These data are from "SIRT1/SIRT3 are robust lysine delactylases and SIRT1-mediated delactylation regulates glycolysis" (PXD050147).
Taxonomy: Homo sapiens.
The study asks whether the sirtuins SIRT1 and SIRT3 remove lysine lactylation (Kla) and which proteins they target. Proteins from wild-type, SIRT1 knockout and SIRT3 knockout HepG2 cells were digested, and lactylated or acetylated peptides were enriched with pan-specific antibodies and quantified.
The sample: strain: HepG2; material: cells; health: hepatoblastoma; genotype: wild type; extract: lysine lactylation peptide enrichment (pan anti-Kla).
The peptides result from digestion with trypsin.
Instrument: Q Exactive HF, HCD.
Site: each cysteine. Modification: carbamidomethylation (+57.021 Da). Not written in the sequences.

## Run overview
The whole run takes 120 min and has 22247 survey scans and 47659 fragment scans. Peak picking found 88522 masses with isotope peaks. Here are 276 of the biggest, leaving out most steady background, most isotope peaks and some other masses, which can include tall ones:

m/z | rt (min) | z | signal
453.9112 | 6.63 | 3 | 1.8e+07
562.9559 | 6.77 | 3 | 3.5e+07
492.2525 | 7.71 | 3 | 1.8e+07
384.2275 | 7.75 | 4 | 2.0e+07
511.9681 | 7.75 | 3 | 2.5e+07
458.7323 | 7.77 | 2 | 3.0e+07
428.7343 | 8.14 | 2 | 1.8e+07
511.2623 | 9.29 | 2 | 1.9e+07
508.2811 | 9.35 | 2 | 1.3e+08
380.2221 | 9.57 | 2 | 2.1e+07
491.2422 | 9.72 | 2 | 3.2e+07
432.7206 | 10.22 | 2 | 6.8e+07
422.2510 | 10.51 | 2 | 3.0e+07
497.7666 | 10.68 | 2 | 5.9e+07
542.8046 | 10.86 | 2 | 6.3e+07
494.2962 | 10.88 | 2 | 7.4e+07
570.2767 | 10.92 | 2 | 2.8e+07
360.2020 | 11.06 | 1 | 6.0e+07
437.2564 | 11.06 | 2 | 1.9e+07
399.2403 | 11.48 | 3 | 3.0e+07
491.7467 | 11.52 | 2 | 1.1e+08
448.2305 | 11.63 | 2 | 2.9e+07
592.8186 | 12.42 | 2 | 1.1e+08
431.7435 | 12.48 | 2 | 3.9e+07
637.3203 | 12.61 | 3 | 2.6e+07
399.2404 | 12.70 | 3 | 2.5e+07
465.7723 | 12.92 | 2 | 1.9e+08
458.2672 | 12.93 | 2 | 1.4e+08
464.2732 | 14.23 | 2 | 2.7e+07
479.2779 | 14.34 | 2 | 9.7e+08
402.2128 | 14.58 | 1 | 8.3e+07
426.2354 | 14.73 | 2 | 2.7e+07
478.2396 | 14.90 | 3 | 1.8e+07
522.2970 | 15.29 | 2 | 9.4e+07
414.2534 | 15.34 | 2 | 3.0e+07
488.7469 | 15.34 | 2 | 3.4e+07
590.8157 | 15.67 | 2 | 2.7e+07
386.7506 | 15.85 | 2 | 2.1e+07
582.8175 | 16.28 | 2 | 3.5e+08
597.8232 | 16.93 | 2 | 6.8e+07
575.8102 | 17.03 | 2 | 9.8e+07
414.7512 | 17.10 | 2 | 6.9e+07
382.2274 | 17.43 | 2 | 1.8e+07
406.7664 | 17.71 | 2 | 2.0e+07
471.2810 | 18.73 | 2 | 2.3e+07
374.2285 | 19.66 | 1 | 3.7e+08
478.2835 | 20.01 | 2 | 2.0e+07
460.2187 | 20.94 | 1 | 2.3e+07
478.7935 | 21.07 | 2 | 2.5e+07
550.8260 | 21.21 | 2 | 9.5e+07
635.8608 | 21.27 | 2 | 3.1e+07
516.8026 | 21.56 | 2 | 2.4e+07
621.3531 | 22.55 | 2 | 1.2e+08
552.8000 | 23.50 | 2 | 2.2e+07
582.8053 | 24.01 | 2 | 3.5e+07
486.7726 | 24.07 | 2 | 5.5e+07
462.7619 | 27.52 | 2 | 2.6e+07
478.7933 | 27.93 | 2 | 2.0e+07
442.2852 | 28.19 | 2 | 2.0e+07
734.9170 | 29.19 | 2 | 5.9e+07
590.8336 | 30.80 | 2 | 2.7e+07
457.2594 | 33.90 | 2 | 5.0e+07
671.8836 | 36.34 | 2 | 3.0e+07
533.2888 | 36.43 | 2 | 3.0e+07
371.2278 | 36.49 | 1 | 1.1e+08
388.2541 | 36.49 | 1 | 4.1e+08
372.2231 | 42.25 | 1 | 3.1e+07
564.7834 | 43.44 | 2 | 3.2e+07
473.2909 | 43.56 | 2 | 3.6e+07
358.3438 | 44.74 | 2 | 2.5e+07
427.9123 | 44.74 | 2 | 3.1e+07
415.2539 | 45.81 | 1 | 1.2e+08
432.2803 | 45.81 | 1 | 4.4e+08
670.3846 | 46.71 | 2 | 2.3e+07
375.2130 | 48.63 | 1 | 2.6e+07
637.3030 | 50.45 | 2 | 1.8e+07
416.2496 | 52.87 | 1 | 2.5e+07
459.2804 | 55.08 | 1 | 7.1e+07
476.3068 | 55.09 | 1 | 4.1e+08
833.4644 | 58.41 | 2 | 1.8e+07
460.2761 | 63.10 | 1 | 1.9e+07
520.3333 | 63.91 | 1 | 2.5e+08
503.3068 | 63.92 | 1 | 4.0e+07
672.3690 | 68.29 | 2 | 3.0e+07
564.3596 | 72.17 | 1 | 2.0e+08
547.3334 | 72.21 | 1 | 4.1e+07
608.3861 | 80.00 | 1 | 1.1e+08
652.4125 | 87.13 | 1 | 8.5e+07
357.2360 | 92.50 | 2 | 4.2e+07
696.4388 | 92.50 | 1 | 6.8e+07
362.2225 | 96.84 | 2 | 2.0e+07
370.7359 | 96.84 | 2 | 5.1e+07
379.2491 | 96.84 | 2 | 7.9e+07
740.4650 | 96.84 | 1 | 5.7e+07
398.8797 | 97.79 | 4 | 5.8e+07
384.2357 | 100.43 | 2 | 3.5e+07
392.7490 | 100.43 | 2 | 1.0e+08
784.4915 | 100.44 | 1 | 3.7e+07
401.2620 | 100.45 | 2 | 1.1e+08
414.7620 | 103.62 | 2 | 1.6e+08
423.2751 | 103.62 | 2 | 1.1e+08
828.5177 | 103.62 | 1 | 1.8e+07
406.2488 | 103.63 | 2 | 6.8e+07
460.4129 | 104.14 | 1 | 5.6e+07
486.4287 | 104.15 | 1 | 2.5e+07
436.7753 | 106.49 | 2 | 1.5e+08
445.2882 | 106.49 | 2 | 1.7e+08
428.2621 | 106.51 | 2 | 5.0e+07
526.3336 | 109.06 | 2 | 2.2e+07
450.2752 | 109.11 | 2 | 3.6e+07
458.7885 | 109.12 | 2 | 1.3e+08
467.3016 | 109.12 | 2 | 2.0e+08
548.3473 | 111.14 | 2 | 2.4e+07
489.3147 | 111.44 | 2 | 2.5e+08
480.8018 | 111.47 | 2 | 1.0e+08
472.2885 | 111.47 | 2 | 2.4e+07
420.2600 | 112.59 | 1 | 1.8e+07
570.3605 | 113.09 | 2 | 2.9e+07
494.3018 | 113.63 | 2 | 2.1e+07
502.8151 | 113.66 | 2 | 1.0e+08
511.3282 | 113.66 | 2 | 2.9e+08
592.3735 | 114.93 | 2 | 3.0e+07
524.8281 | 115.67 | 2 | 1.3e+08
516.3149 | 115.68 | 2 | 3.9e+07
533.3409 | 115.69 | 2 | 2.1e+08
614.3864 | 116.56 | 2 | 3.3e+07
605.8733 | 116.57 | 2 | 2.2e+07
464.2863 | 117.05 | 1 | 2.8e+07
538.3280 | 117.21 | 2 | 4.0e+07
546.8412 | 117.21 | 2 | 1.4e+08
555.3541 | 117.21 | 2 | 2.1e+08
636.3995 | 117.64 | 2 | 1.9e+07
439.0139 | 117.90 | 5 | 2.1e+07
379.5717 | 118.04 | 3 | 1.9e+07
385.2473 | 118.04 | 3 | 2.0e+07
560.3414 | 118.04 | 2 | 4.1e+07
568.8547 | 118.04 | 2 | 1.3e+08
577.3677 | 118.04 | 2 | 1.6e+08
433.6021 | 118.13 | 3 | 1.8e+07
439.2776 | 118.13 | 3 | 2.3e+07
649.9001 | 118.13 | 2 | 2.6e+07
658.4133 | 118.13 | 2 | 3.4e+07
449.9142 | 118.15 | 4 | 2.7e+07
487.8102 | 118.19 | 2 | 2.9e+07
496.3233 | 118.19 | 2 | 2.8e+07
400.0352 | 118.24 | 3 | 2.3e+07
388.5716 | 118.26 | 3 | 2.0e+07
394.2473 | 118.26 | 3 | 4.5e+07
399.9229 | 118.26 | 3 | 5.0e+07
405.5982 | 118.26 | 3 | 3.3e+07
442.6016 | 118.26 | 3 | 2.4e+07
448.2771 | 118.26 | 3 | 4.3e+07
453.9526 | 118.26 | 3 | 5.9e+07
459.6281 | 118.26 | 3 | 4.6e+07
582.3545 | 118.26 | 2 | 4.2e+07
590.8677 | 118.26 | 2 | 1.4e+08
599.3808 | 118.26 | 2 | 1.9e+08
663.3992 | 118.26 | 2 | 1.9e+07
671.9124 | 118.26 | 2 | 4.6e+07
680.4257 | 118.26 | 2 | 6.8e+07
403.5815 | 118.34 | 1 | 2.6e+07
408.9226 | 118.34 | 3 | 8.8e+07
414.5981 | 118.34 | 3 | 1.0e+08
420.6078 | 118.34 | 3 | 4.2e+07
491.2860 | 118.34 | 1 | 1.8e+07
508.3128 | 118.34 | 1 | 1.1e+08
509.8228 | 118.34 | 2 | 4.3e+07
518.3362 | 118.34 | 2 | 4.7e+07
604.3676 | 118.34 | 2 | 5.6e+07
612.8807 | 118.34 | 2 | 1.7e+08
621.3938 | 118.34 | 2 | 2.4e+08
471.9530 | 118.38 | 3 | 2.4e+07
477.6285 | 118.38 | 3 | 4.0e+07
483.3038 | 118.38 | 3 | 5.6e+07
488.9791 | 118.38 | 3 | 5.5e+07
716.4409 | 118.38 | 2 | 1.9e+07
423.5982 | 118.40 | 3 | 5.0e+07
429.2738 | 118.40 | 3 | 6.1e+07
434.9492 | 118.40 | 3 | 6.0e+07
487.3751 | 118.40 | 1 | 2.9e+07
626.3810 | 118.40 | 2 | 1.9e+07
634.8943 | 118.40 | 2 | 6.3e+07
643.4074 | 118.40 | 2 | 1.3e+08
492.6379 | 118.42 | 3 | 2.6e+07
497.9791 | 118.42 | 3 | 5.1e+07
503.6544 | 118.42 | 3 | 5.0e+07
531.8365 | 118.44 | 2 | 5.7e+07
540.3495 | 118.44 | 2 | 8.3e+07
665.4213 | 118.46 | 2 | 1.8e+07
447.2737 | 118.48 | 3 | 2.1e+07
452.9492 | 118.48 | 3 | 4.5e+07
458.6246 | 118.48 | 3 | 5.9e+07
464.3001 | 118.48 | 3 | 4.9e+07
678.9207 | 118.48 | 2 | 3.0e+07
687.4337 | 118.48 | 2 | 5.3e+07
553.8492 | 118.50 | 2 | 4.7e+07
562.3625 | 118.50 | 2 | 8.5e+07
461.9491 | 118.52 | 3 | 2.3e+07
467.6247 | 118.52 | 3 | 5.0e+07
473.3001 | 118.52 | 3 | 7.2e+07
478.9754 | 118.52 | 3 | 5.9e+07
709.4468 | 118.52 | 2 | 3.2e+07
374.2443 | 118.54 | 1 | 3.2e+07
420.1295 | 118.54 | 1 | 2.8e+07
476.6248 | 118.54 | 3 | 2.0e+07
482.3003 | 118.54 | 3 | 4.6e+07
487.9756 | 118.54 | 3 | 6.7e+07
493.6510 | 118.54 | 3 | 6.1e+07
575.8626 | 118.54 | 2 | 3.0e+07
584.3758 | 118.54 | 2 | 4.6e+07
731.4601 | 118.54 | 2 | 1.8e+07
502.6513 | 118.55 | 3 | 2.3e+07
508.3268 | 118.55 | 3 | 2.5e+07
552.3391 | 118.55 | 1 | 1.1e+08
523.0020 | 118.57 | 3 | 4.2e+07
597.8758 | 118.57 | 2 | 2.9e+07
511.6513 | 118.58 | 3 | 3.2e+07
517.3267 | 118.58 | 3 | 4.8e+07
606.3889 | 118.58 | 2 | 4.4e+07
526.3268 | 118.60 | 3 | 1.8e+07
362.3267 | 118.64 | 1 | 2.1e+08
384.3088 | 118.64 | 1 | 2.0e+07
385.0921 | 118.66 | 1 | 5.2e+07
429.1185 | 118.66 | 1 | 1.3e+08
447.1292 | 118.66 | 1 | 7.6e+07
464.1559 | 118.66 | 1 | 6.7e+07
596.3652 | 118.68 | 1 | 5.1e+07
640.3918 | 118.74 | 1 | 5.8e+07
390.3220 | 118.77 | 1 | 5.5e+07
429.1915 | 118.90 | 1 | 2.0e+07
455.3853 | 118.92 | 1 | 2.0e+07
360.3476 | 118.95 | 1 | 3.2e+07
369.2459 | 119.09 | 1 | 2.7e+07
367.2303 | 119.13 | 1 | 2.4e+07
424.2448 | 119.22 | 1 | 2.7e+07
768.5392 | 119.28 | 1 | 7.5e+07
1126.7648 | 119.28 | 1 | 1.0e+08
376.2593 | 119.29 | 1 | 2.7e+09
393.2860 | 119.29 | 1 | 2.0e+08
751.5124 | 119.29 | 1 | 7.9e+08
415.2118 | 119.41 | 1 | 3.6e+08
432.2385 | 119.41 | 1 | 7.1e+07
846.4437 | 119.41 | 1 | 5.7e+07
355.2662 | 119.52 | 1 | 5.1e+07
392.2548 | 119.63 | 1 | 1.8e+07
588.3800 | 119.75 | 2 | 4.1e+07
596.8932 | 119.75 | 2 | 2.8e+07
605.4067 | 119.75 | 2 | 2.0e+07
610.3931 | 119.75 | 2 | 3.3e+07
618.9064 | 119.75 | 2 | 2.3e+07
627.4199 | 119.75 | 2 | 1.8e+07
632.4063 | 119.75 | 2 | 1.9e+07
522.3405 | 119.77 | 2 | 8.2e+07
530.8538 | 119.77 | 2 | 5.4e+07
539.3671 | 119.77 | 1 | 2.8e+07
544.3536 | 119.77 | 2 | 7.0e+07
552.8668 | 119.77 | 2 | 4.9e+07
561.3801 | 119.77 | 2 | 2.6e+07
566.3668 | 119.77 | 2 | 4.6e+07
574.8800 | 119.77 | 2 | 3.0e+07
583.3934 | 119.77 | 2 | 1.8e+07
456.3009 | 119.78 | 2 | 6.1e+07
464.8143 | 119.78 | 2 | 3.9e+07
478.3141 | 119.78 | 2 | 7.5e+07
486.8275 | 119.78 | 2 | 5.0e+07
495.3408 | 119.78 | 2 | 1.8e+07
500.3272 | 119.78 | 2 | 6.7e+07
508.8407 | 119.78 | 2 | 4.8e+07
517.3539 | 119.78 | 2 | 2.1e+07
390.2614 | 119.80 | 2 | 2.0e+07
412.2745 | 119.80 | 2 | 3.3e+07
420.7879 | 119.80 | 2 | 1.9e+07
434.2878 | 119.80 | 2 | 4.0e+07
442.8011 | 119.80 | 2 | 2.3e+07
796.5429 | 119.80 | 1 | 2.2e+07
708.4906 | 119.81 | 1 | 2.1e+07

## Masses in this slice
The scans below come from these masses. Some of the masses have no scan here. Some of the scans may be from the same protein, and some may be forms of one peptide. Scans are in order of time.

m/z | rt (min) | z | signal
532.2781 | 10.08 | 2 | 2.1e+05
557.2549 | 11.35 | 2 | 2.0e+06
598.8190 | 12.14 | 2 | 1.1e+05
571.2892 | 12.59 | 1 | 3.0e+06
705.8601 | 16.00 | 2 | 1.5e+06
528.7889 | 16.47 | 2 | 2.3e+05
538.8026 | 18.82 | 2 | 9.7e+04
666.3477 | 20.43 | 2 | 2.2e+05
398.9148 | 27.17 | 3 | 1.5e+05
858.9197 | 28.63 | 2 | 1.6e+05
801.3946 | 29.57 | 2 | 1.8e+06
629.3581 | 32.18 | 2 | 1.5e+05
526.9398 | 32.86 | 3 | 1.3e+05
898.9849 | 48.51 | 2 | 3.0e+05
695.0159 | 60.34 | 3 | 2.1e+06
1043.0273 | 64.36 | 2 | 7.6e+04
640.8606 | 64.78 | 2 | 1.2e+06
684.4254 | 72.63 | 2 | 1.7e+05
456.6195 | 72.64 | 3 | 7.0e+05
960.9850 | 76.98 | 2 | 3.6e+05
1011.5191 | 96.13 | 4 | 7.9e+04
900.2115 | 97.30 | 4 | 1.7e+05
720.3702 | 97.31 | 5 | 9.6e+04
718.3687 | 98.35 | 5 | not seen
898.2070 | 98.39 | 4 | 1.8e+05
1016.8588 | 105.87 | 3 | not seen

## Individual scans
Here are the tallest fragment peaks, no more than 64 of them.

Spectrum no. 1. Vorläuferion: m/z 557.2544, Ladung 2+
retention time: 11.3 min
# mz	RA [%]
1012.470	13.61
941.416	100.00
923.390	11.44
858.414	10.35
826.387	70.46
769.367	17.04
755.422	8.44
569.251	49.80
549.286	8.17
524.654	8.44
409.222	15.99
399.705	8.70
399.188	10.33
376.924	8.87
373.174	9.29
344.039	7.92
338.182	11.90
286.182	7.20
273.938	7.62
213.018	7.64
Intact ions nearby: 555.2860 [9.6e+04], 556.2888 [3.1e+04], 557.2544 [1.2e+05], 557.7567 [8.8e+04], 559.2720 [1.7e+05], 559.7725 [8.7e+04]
Peak annotations: y7 at 941.416, y6 at 826.387, y4 at 569.251, y5 at 769.367, y3 at 409.222, y2 at 338.182, int(DGK[Lactyl]) at 373.174
Best match: TADGK[Lactyl]CAYR
P(correct): 90%
Not ruled out: none found
Source protein: DNA mismatch repair protein Mlh1 (MLH1, P40692)

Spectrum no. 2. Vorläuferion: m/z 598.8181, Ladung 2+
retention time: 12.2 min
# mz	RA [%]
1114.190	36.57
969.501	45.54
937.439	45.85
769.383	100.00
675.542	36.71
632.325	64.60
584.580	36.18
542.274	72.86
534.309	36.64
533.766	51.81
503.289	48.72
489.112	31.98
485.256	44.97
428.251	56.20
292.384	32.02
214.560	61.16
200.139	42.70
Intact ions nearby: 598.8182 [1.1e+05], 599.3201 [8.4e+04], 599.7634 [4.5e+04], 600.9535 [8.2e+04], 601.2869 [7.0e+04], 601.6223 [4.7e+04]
Peak annotations: y6 at 769.383, y8++ at 542.274, y5 at 632.325, b3 at 428.251, y8-NH3++ at 533.766, y4 at 503.289, b7 at 937.439, y7 at 969.501, y7++ at 485.256, a2 at 200.139
Best match: LNK[Lactyl]HEENLK
P(correct): 75%
Not ruled out: anything else 25%
Source protein: Large ribosomal subunit protein uL29 (RPL35, P42766), if the peptide is right

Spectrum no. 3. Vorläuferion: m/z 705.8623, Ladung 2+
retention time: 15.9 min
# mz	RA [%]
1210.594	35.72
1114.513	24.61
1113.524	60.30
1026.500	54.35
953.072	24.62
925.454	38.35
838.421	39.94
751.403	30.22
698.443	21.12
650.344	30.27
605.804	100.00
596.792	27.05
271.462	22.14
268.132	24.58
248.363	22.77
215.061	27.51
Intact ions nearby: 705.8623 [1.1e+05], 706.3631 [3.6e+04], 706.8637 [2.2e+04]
Peak annotations: y11++ at 605.804, y10 at 1113.524, y9 at 1026.500, y7 at 838.421, y8 at 925.454, y11 at 1210.594, y5 at 650.344, y6 at 751.403, y11-H2O++ at 596.792
Best match: SLPSTSSTSSTK[Lactyl]R
P(correct): 85%
Not ruled out: anything else 15%
Source protein: Nuclear factor 1 A-type (NFIA, Q12857)

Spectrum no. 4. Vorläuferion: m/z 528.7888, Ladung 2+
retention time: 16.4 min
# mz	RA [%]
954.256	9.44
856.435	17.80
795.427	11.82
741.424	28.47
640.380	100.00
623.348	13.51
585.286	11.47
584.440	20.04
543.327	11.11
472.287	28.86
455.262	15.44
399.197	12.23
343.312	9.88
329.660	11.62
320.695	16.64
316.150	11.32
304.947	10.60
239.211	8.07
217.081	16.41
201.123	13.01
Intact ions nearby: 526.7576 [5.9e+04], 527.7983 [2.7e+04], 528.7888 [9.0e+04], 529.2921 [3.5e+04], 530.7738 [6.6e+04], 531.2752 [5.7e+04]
Peak annotations: y5 at 640.380, y3 at 472.287, y6 at 741.424, y7 at 856.435, y5++ at 320.695, int(DT) at 217.081, y3-NH3 at 455.262, y5-NH3 at 623.348, b2 at 201.123, b6 at 585.286, b3 at 316.150, y4 at 543.327
Best match: LSDTPAPK[Lactyl]R
P(correct): 90%
Not ruled out: none found
Source protein: INO80 complex subunit E (INO80E, Q8NBZ0)

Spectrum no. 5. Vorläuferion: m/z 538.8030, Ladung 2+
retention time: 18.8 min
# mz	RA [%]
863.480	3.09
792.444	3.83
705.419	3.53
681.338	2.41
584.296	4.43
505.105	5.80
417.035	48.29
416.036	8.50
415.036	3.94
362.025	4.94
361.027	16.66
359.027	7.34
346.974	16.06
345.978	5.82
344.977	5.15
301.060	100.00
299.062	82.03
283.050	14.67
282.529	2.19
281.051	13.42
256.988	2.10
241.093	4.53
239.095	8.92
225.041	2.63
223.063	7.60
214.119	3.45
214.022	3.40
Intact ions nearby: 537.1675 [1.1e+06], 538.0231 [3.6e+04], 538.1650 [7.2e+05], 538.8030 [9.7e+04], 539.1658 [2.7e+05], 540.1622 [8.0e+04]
Peak annotations: y7 at 792.444, y6 at 705.419, b2 at 214.119, y8 at 863.480
Best match: VNASASSLK[Lactyl]K
P(correct): 30%
Not ruled out: VNASASSLKK[Lactyl] 5%; anything else 65%
Source protein: Fascin (FSCN1, Q16658), if the peptide is right

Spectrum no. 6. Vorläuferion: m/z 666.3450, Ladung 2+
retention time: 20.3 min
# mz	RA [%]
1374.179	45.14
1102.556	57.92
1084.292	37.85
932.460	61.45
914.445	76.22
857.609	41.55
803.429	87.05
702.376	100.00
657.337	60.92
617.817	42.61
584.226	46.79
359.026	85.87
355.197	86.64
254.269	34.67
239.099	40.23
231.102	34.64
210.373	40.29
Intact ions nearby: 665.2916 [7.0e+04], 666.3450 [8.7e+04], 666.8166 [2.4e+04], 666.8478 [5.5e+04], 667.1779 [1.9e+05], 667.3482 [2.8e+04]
Peak annotations: y6 at 702.376, y7 at 803.429, y8-H2O at 914.445, y8 at 932.460, precursor-H2O++ at 657.337, y10 at 1102.556
Best match: QTGIETPNK[Lactyl]SGK
P(correct): 35%
Not ruled out: anything else 65%
Source protein: Nuclear pore complex protein Nup153 (NUP153, P49790), if the peptide is right

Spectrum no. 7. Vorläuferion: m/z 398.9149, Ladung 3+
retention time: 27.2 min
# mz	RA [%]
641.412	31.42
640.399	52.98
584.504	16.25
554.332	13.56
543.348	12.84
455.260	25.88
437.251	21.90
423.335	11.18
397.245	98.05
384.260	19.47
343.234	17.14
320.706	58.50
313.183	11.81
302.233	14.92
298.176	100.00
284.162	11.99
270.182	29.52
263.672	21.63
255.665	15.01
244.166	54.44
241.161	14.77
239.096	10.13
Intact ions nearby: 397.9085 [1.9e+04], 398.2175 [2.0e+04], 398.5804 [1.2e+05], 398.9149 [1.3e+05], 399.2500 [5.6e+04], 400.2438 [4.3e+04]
Peak annotations: int(VPK[Lactyl]) at 397.245, y5++ at 320.706, y2 at 244.166, y5 at 640.399, b5 at 455.260, b5-H2O at 437.251, y3 at 343.234, b6 at 554.332, y4 at 543.348, int(PSV) at 284.162
Best match: AAKPSVPK[Lactyl]VPK via the M+1 peak
P(correct): 90%
Not ruled out: none found
Source protein: Histone H1.10 (H1-10, Q92522)

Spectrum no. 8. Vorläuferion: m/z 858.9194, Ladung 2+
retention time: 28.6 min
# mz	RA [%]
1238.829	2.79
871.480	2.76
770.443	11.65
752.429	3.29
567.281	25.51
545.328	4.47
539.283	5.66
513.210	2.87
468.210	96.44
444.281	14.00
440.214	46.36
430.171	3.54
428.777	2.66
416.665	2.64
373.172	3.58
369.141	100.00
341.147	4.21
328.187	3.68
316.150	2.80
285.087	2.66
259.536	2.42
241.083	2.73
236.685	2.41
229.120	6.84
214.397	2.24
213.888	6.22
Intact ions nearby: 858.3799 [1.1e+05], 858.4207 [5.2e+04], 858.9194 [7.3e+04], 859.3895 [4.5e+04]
Peak annotations: y3 at 444.281, y7 at 770.443, y4 at 545.328, b3 at 430.171, y7-H2O at 752.429, b4-H2O at 513.210, y8 at 871.480
Best match: WDQTADQTPGATPK[Lactyl]K via the M+1 peak
P(correct): 35%
Not ruled out: anything else 65%
Source protein: Splicing factor 3B subunit 1 (SF3B1, O75533), if the peptide is right

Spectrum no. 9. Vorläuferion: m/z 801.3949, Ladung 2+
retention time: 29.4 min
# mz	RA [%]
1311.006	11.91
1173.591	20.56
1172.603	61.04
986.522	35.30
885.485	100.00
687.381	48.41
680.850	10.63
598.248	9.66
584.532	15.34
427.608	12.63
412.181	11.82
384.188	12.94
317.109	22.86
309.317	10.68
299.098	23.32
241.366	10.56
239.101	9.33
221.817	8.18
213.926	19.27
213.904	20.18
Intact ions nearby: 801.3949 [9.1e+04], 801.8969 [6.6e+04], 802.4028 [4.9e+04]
Peak annotations: y8 at 885.485, y11 at 1172.603, y6 at 687.381, y9 at 986.522, b4-H2O at 299.098, b4 at 317.109, b5-H2O at 412.181, b7-H2O at 598.248
Best match: GGDSIGETPTPGASK[Lactyl]R
P(correct): 40%
Not ruled out: anything else 60%
Source protein: Splicing factor 3B subunit 1 (SF3B1, O75533), if the peptide is right

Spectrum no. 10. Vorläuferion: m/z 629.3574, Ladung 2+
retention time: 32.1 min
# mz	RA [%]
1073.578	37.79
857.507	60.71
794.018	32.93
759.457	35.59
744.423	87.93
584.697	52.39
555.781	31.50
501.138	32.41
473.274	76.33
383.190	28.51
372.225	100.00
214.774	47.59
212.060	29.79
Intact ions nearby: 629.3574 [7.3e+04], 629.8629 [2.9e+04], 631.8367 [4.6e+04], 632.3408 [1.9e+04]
Peak annotations: y3 at 372.225, y6 at 744.423, y4 at 473.274, y7 at 857.507, y9 at 1073.578, b4-H2O at 383.190
Best match: LASELAK[Lactyl]TPQK
P(correct): 90%
Not ruled out: none found
Source protein: Origin recognition complex subunit 2 (ORC2, Q13416)

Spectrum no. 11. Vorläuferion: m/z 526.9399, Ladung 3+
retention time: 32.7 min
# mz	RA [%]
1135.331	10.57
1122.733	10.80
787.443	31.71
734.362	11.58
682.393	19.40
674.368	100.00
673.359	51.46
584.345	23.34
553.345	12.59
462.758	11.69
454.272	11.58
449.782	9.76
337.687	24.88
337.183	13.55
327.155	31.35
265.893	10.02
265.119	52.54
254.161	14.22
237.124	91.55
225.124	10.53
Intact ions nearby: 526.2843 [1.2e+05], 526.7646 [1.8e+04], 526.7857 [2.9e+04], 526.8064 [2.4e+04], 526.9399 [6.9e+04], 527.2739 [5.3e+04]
Peak annotations: b5 at 682.393, b2 at 254.161, b4 at 553.345, b3 at 454.272, y6 at 734.362
Best match: RPK[Lactyl]VEYSEEELK
P(correct): 40%
Not ruled out: anything else 60%
Source protein: X-ray repair cross-complementing protein 6 (XRCC6, P12956), if the peptide is right

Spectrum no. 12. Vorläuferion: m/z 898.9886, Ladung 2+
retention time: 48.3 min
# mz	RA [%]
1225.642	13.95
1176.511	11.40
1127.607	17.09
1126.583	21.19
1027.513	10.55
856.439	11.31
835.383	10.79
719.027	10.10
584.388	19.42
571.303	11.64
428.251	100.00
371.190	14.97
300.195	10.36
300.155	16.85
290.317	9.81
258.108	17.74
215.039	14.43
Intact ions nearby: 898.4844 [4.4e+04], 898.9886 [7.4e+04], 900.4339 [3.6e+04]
Peak annotations: y4 at 428.251, y12 at 1126.583, b3 at 258.108, int(GEL) at 300.155, b4 at 371.190, y13 at 1225.642, b5 at 571.303, y9 at 856.439, y11 at 1027.513
Best match: AGELK[Lactyl]VVNGAAASQPPSK via the M+1 peak
P(correct): 40%
Not ruled out: anything else 60%
Source protein: Splicing factor 3B subunit 1 (SF3B1, O75533), if the peptide is right

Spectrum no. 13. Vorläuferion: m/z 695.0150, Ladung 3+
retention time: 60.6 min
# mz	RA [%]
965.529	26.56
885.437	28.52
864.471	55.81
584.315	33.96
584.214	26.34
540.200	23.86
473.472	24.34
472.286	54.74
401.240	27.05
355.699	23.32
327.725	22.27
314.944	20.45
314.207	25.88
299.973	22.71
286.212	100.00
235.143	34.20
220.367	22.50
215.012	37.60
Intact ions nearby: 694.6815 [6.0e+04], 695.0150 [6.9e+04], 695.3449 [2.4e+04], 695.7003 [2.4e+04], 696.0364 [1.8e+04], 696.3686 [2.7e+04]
Peak annotations: a2 at 286.212, y8 at 864.471, y4 at 472.286, b3 at 401.240, y9 at 965.529, b2 at 314.207, y6++ at 355.699
Best match: K[Lactyl]LSSWDQAETPGHTPSLR via the M+1 peak
P(correct): 40%
Not ruled out: anything else 60%
Source protein: Splicing factor 3B subunit 1 (SF3B1, O75533), if the peptide is right

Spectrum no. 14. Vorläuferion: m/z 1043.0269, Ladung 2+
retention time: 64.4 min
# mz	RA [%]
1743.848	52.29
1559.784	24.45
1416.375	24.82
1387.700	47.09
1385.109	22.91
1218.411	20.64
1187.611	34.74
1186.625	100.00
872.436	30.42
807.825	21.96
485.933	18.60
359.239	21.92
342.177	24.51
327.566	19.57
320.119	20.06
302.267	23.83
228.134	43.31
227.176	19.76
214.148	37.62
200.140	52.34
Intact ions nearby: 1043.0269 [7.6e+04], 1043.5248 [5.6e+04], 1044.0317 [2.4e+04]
Peak annotations: y9 at 1186.625, a2 at 200.140, y11 at 1387.700, b2 at 228.134, y15++ at 872.436, b3 at 342.177, y13 at 1559.784, y3 at 359.239
Best match: NINPSTANSPK[Lactyl]CQELALR
P(correct): 35%
Not ruled out: anything else 65%
Source protein: Transcriptional coactivator YAP1 (YAP1, P46937), if the peptide is right

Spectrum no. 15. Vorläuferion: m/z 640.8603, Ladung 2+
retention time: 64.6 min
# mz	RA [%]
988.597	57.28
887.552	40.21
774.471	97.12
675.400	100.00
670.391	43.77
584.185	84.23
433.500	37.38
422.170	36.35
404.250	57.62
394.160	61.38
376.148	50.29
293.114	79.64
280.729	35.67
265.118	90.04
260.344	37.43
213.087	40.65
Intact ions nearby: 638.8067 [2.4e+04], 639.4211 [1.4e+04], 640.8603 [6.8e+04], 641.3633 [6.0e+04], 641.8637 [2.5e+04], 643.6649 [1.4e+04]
Peak annotations: y6 at 675.400, y7 at 774.471, a2 at 265.118, b2 at 293.114, b3 at 394.160, y3 at 404.250, y9 at 988.597, b3-H2O at 376.148, y8 at 887.552
Best match: YETLVGTIGK[Lactyl]K
P(correct): 85%
Not ruled out: anything else 15%
Source protein: M-phase phosphoprotein 6 (MPHOSPH6, Q99547)

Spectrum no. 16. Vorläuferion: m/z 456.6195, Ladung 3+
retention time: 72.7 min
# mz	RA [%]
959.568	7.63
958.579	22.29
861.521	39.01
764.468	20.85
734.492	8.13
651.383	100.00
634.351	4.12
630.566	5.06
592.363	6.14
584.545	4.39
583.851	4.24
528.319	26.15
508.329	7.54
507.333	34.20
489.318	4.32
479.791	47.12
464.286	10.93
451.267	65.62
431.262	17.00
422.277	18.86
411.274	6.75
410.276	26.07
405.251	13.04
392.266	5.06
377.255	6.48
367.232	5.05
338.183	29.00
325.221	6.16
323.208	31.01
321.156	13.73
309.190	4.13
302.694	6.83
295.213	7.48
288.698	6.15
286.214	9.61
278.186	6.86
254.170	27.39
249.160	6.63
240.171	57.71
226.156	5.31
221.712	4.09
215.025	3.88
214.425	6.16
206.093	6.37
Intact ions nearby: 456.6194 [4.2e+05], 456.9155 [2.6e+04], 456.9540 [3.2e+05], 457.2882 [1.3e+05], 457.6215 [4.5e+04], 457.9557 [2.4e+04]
Peak annotations: y4 at 651.383, y3 at 451.267, y7++ at 479.791, y6 at 861.521, b5 at 507.333, int(KPP) at 323.208, y2 at 338.183, b5++ at 254.170, y8++ at 528.319, b4 at 410.276, y7 at 958.579, y5 at 764.468, y6++ at 431.262, y2-NH3 at 321.156, int(PPPI) at 405.251, b3-H2O at 295.213, b6++ at 302.694, y9++ at 592.363, int(KP) at 226.156, b4-H2O at 392.266, b5-H2O at 489.318, y9-NH3++ at 583.851, y4-NH3 at 634.351
Best match: ALKPPPIK[Lactyl]LYR
P(correct): 90%
Not ruled out: none found
Source protein: X-ray repair cross-complementing protein 6 (XRCC6, P12956)

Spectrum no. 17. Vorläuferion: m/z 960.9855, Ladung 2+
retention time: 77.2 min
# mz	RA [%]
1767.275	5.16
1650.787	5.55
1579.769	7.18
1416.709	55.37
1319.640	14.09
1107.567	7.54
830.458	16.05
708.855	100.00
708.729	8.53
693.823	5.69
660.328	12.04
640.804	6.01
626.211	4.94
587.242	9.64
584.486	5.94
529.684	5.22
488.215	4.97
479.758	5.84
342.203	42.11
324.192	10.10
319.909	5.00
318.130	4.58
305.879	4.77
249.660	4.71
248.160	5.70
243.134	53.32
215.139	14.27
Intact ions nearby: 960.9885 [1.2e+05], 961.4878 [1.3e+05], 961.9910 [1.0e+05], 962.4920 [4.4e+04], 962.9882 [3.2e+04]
Peak annotations: y12++ at 708.855, y12 at 1416.709, b2 at 243.134, b3 at 342.203, y7 at 830.458, a2 at 215.139, y11 at 1319.640, y11++ at 660.328, b3-H2O at 324.192, y9 at 1107.567, y13 at 1579.769, y2 at 248.160
Best match: ELVYPPDYNPEGK[Lactyl]VTK
P(correct): 35%
Not ruled out: anything else 65%
Source protein: X-ray repair cross-complementing protein 6 (XRCC6, P12956), if the peptide is right

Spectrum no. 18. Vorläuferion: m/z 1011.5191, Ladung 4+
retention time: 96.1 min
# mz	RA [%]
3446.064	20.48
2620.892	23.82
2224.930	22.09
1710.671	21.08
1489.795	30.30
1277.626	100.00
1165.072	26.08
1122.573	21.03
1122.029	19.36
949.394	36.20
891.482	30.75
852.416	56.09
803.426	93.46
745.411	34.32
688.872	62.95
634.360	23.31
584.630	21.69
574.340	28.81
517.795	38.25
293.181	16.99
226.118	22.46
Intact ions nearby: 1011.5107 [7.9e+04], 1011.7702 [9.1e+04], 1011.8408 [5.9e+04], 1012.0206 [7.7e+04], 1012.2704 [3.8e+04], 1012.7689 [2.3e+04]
Peak annotations: y21++ at 1277.626, y13++ at 803.426, b13++ at 688.872, y14-NH3++ at 852.416, b10++ at 517.795, b14++ at 745.411, b14 at 1489.795, b11++ at 574.340, y19++ at 1165.072, int(PQ) at 226.118
Best match: KPGYHAPVALLNDIPQSTEQYDPFAEHRPPK[Lactyl]IADR
P(correct): 35%
Not ruled out: anything else 65%
Source protein: Splicing factor 3B subunit 1 (SF3B1, O75533), if the peptide is right

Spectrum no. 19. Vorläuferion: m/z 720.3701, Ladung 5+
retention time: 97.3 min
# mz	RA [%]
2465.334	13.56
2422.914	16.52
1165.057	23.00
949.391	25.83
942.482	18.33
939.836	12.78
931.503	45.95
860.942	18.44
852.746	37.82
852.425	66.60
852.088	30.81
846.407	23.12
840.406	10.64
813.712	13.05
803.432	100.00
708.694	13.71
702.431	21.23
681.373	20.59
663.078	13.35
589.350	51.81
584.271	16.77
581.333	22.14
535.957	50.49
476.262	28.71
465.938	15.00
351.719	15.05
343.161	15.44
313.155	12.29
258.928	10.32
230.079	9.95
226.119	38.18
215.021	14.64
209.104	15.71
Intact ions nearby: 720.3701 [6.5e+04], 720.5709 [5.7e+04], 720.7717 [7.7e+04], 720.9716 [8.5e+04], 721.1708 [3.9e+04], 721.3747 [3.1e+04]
Peak annotations: y13++ at 803.432, y14-NH3++ at 852.425, b6 at 589.350, y13+++ at 535.957, b9 at 931.503, int(PQ) at 226.119, y21+++ at 852.088, b5 at 476.262, y19++ at 1165.057, y9++ at 581.333, b7 at 702.431, y11++ at 681.373, y14++ at 860.942, y15++ at 942.482, b2 at 209.104, int(LND) at 343.161, b7++ at 351.719, int(PQS) at 313.155, int(ND) at 230.079
Best match: HAPVALLNDIPQSTEQYDPFAEHRPPK[Lactyl]IADR
P(correct): 40%
Not ruled out: anything else 60%
Source protein: Splicing factor 3B subunit 1 (SF3B1, O75533), if the peptide is right

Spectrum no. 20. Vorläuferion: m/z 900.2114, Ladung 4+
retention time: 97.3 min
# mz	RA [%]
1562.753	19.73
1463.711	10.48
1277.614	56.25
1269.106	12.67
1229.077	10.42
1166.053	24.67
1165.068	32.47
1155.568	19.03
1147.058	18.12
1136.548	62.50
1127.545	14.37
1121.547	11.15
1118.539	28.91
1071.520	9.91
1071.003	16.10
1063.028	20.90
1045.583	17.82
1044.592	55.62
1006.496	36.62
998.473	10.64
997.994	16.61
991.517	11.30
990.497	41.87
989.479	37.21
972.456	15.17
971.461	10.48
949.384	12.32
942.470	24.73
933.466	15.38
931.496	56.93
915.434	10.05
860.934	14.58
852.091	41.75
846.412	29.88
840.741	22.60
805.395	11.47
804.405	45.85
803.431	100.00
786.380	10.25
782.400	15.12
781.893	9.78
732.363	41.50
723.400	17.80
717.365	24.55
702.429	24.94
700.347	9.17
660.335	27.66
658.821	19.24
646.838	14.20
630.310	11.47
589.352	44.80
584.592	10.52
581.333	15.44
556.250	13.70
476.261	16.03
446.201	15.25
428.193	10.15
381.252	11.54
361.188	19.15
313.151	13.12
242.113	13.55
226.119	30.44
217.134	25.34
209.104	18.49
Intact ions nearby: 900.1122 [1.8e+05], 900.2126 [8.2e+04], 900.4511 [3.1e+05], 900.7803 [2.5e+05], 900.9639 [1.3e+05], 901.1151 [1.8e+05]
Peak annotations: y13++ at 803.431, b9 at 931.496, y21++ at 1277.614, b10 at 1044.592, b6 at 589.352, y21+++ at 852.091, y16++ at 1006.496, y19++ at 1165.068, int(PQ) at 226.119, b7 at 702.429, y15++ at 942.470, b27++ at 1562.753, y3 at 361.188, b2 at 209.104, y16-NH3++ at 997.994, y17++ at 1071.003, b5 at 476.261, y9++ at 581.333, y15-H2O++ at 933.466, y14++ at 860.934, int(PQS) at 313.151, y21-NH3++ at 1269.106, int(PVAL) at 381.252, y18++ at 1121.547, y20++ at 1229.077
Best match: HAPVALLNDIPQSTEQYDPFAEHRPPK[Lactyl]IADR
P(correct): 90%
Not ruled out: none found
Source protein: Splicing factor 3B subunit 1 (SF3B1, O75533)

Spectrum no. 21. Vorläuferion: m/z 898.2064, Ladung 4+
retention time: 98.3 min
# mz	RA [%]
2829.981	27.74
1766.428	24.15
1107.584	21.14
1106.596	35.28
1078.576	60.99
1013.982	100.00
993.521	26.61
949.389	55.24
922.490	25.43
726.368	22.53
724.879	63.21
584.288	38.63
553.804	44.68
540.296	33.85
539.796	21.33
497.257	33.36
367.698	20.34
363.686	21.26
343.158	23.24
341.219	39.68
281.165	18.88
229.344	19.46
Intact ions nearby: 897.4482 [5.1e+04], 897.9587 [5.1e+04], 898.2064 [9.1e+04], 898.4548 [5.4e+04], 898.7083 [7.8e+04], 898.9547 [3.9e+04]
Peak annotations: y17++ at 1013.982, b13++ at 724.879, y9 at 1078.576, b10++ at 553.804, y3 at 341.219, b10 at 1106.596, y9++ iso1 at 540.296, b9++ at 497.257, b9 at 993.521, b8 at 922.490, b6 at 726.368, y9++ at 539.796, b6++ at 363.686, b20-H2O++ at 1107.584
Best match: K[Lactyl]PGYHAPVALLNDIPQSTEQYDPFAEHRPPK via the M+2 peak
P(correct): 40%
Not ruled out: anything else 60%
Source protein: Splicing factor 3B subunit 1 (SF3B1, O75533), if the peptide is right

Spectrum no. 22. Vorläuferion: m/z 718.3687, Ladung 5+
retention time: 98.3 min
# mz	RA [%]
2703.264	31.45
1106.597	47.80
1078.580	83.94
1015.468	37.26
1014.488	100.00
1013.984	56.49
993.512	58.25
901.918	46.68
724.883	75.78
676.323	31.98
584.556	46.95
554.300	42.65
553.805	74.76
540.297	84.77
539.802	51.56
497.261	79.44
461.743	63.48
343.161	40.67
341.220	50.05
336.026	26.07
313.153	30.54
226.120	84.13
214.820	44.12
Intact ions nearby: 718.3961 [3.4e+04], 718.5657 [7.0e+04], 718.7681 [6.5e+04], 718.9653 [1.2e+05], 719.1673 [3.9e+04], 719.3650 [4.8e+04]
Peak annotations: no assignments
Best match: no confident match

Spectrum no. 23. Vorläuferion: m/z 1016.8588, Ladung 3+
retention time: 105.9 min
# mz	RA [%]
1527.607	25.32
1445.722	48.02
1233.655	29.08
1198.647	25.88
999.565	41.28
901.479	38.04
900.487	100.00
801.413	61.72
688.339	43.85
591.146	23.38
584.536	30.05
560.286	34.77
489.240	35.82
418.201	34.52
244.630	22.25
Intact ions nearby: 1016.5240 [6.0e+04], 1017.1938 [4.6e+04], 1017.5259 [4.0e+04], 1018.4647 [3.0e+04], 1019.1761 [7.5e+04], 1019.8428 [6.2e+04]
Peak annotations: y8 at 900.487, y7 at 801.413, y13 at 1445.722, y6 at 688.339, y9 at 999.565, b8 at 901.479, y4 at 489.240, y5 at 560.286, y3 at 418.201, y11 at 1198.647
Best match: ATKVGK[Lactyl]DELFALEQSCAQVVLQAANER via the M+1 peak
P(correct): 25%
Not ruled out: ATK[Lactyl]VGKDELFALEQSCAQVVLQAANER via the M+1 peak 10%; anything else 65%
Source protein: Fascin (FSCN1, Q16658), if the peptide is right

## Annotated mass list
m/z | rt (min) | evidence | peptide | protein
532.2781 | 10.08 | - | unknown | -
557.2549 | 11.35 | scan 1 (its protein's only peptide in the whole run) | TADGK[Lactyl]CAYR | MLH1 (rests on one peptide)
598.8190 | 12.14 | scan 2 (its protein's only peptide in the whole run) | LNK[Lactyl]HEENLK (uncertain) | RPL35, if the peptide is right (rests on one peptide)
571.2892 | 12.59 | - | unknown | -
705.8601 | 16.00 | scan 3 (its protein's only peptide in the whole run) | SLPSTSSTSSTK[Lactyl]R | NFIA (rests on one peptide)
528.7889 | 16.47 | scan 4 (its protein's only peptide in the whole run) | LSDTPAPK[Lactyl]R | INO80E (rests on one peptide)
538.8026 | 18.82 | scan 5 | VNASASSLK[Lactyl]K (only a guess) | FSCN1, if the peptide is right
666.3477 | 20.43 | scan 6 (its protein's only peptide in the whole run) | QTGIETPNK[Lactyl]SGK (only a guess) | NUP153, if the peptide is right (rests on one peptide)
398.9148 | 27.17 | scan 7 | AAKPSVPK[Lactyl]VPK via the M+1 peak | H1-10
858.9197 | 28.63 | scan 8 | WDQTADQTPGATPK[Lactyl]K via the M+1 peak (only a guess) | SF3B1, if the peptide is right
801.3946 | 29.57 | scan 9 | GGDSIGETPTPGASK[Lactyl]R (only a guess) | SF3B1, if the peptide is right
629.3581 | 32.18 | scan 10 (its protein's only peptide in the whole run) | LASELAK[Lactyl]TPQK | ORC2 (rests on one peptide)
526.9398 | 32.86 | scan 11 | RPK[Lactyl]VEYSEEELK (only a guess) | XRCC6, if the peptide is right
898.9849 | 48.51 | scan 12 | AGELK[Lactyl]VVNGAAASQPPSK via the M+1 peak (only a guess) | SF3B1, if the peptide is right
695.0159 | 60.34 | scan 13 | K[Lactyl]LSSWDQAETPGHTPSLR via the M+1 peak (only a guess) | SF3B1, if the peptide is right
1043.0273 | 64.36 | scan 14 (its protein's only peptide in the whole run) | NINPSTANSPK[Lactyl]CQELALR (only a guess) | YAP1, if the peptide is right (rests on one peptide)
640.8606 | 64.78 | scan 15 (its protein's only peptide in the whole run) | YETLVGTIGK[Lactyl]K | MPHOSPH6 (rests on one peptide)
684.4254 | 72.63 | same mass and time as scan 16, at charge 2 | ALKPPPIK[Lactyl]LYR | XRCC6
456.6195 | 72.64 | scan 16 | ALKPPPIK[Lactyl]LYR | XRCC6
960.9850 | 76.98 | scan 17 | ELVYPPDYNPEGK[Lactyl]VTK (only a guess) | XRCC6, if the peptide is right
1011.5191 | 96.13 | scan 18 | KPGYHAPVALLNDIPQSTEQYDPFAEHRPPK[Lactyl]IADR (only a guess) | SF3B1, if the peptide is right
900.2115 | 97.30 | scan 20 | HAPVALLNDIPQSTEQYDPFAEHRPPK[Lactyl]IADR | SF3B1
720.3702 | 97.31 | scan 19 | HAPVALLNDIPQSTEQYDPFAEHRPPK[Lactyl]IADR (only a guess) | SF3B1, if the peptide is right
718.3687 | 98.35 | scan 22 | unknown | -
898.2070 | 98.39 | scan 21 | K[Lactyl]PGYHAPVALLNDIPQSTEQYDPFAEHRPPK via the M+2 peak (only a guess) | SF3B1, if the peptide is right
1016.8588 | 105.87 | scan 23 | ATKVGK[Lactyl]DELFALEQSCAQVVLQAANER via the M+1 peak (only a guess) | FSCN1, if the peptide is right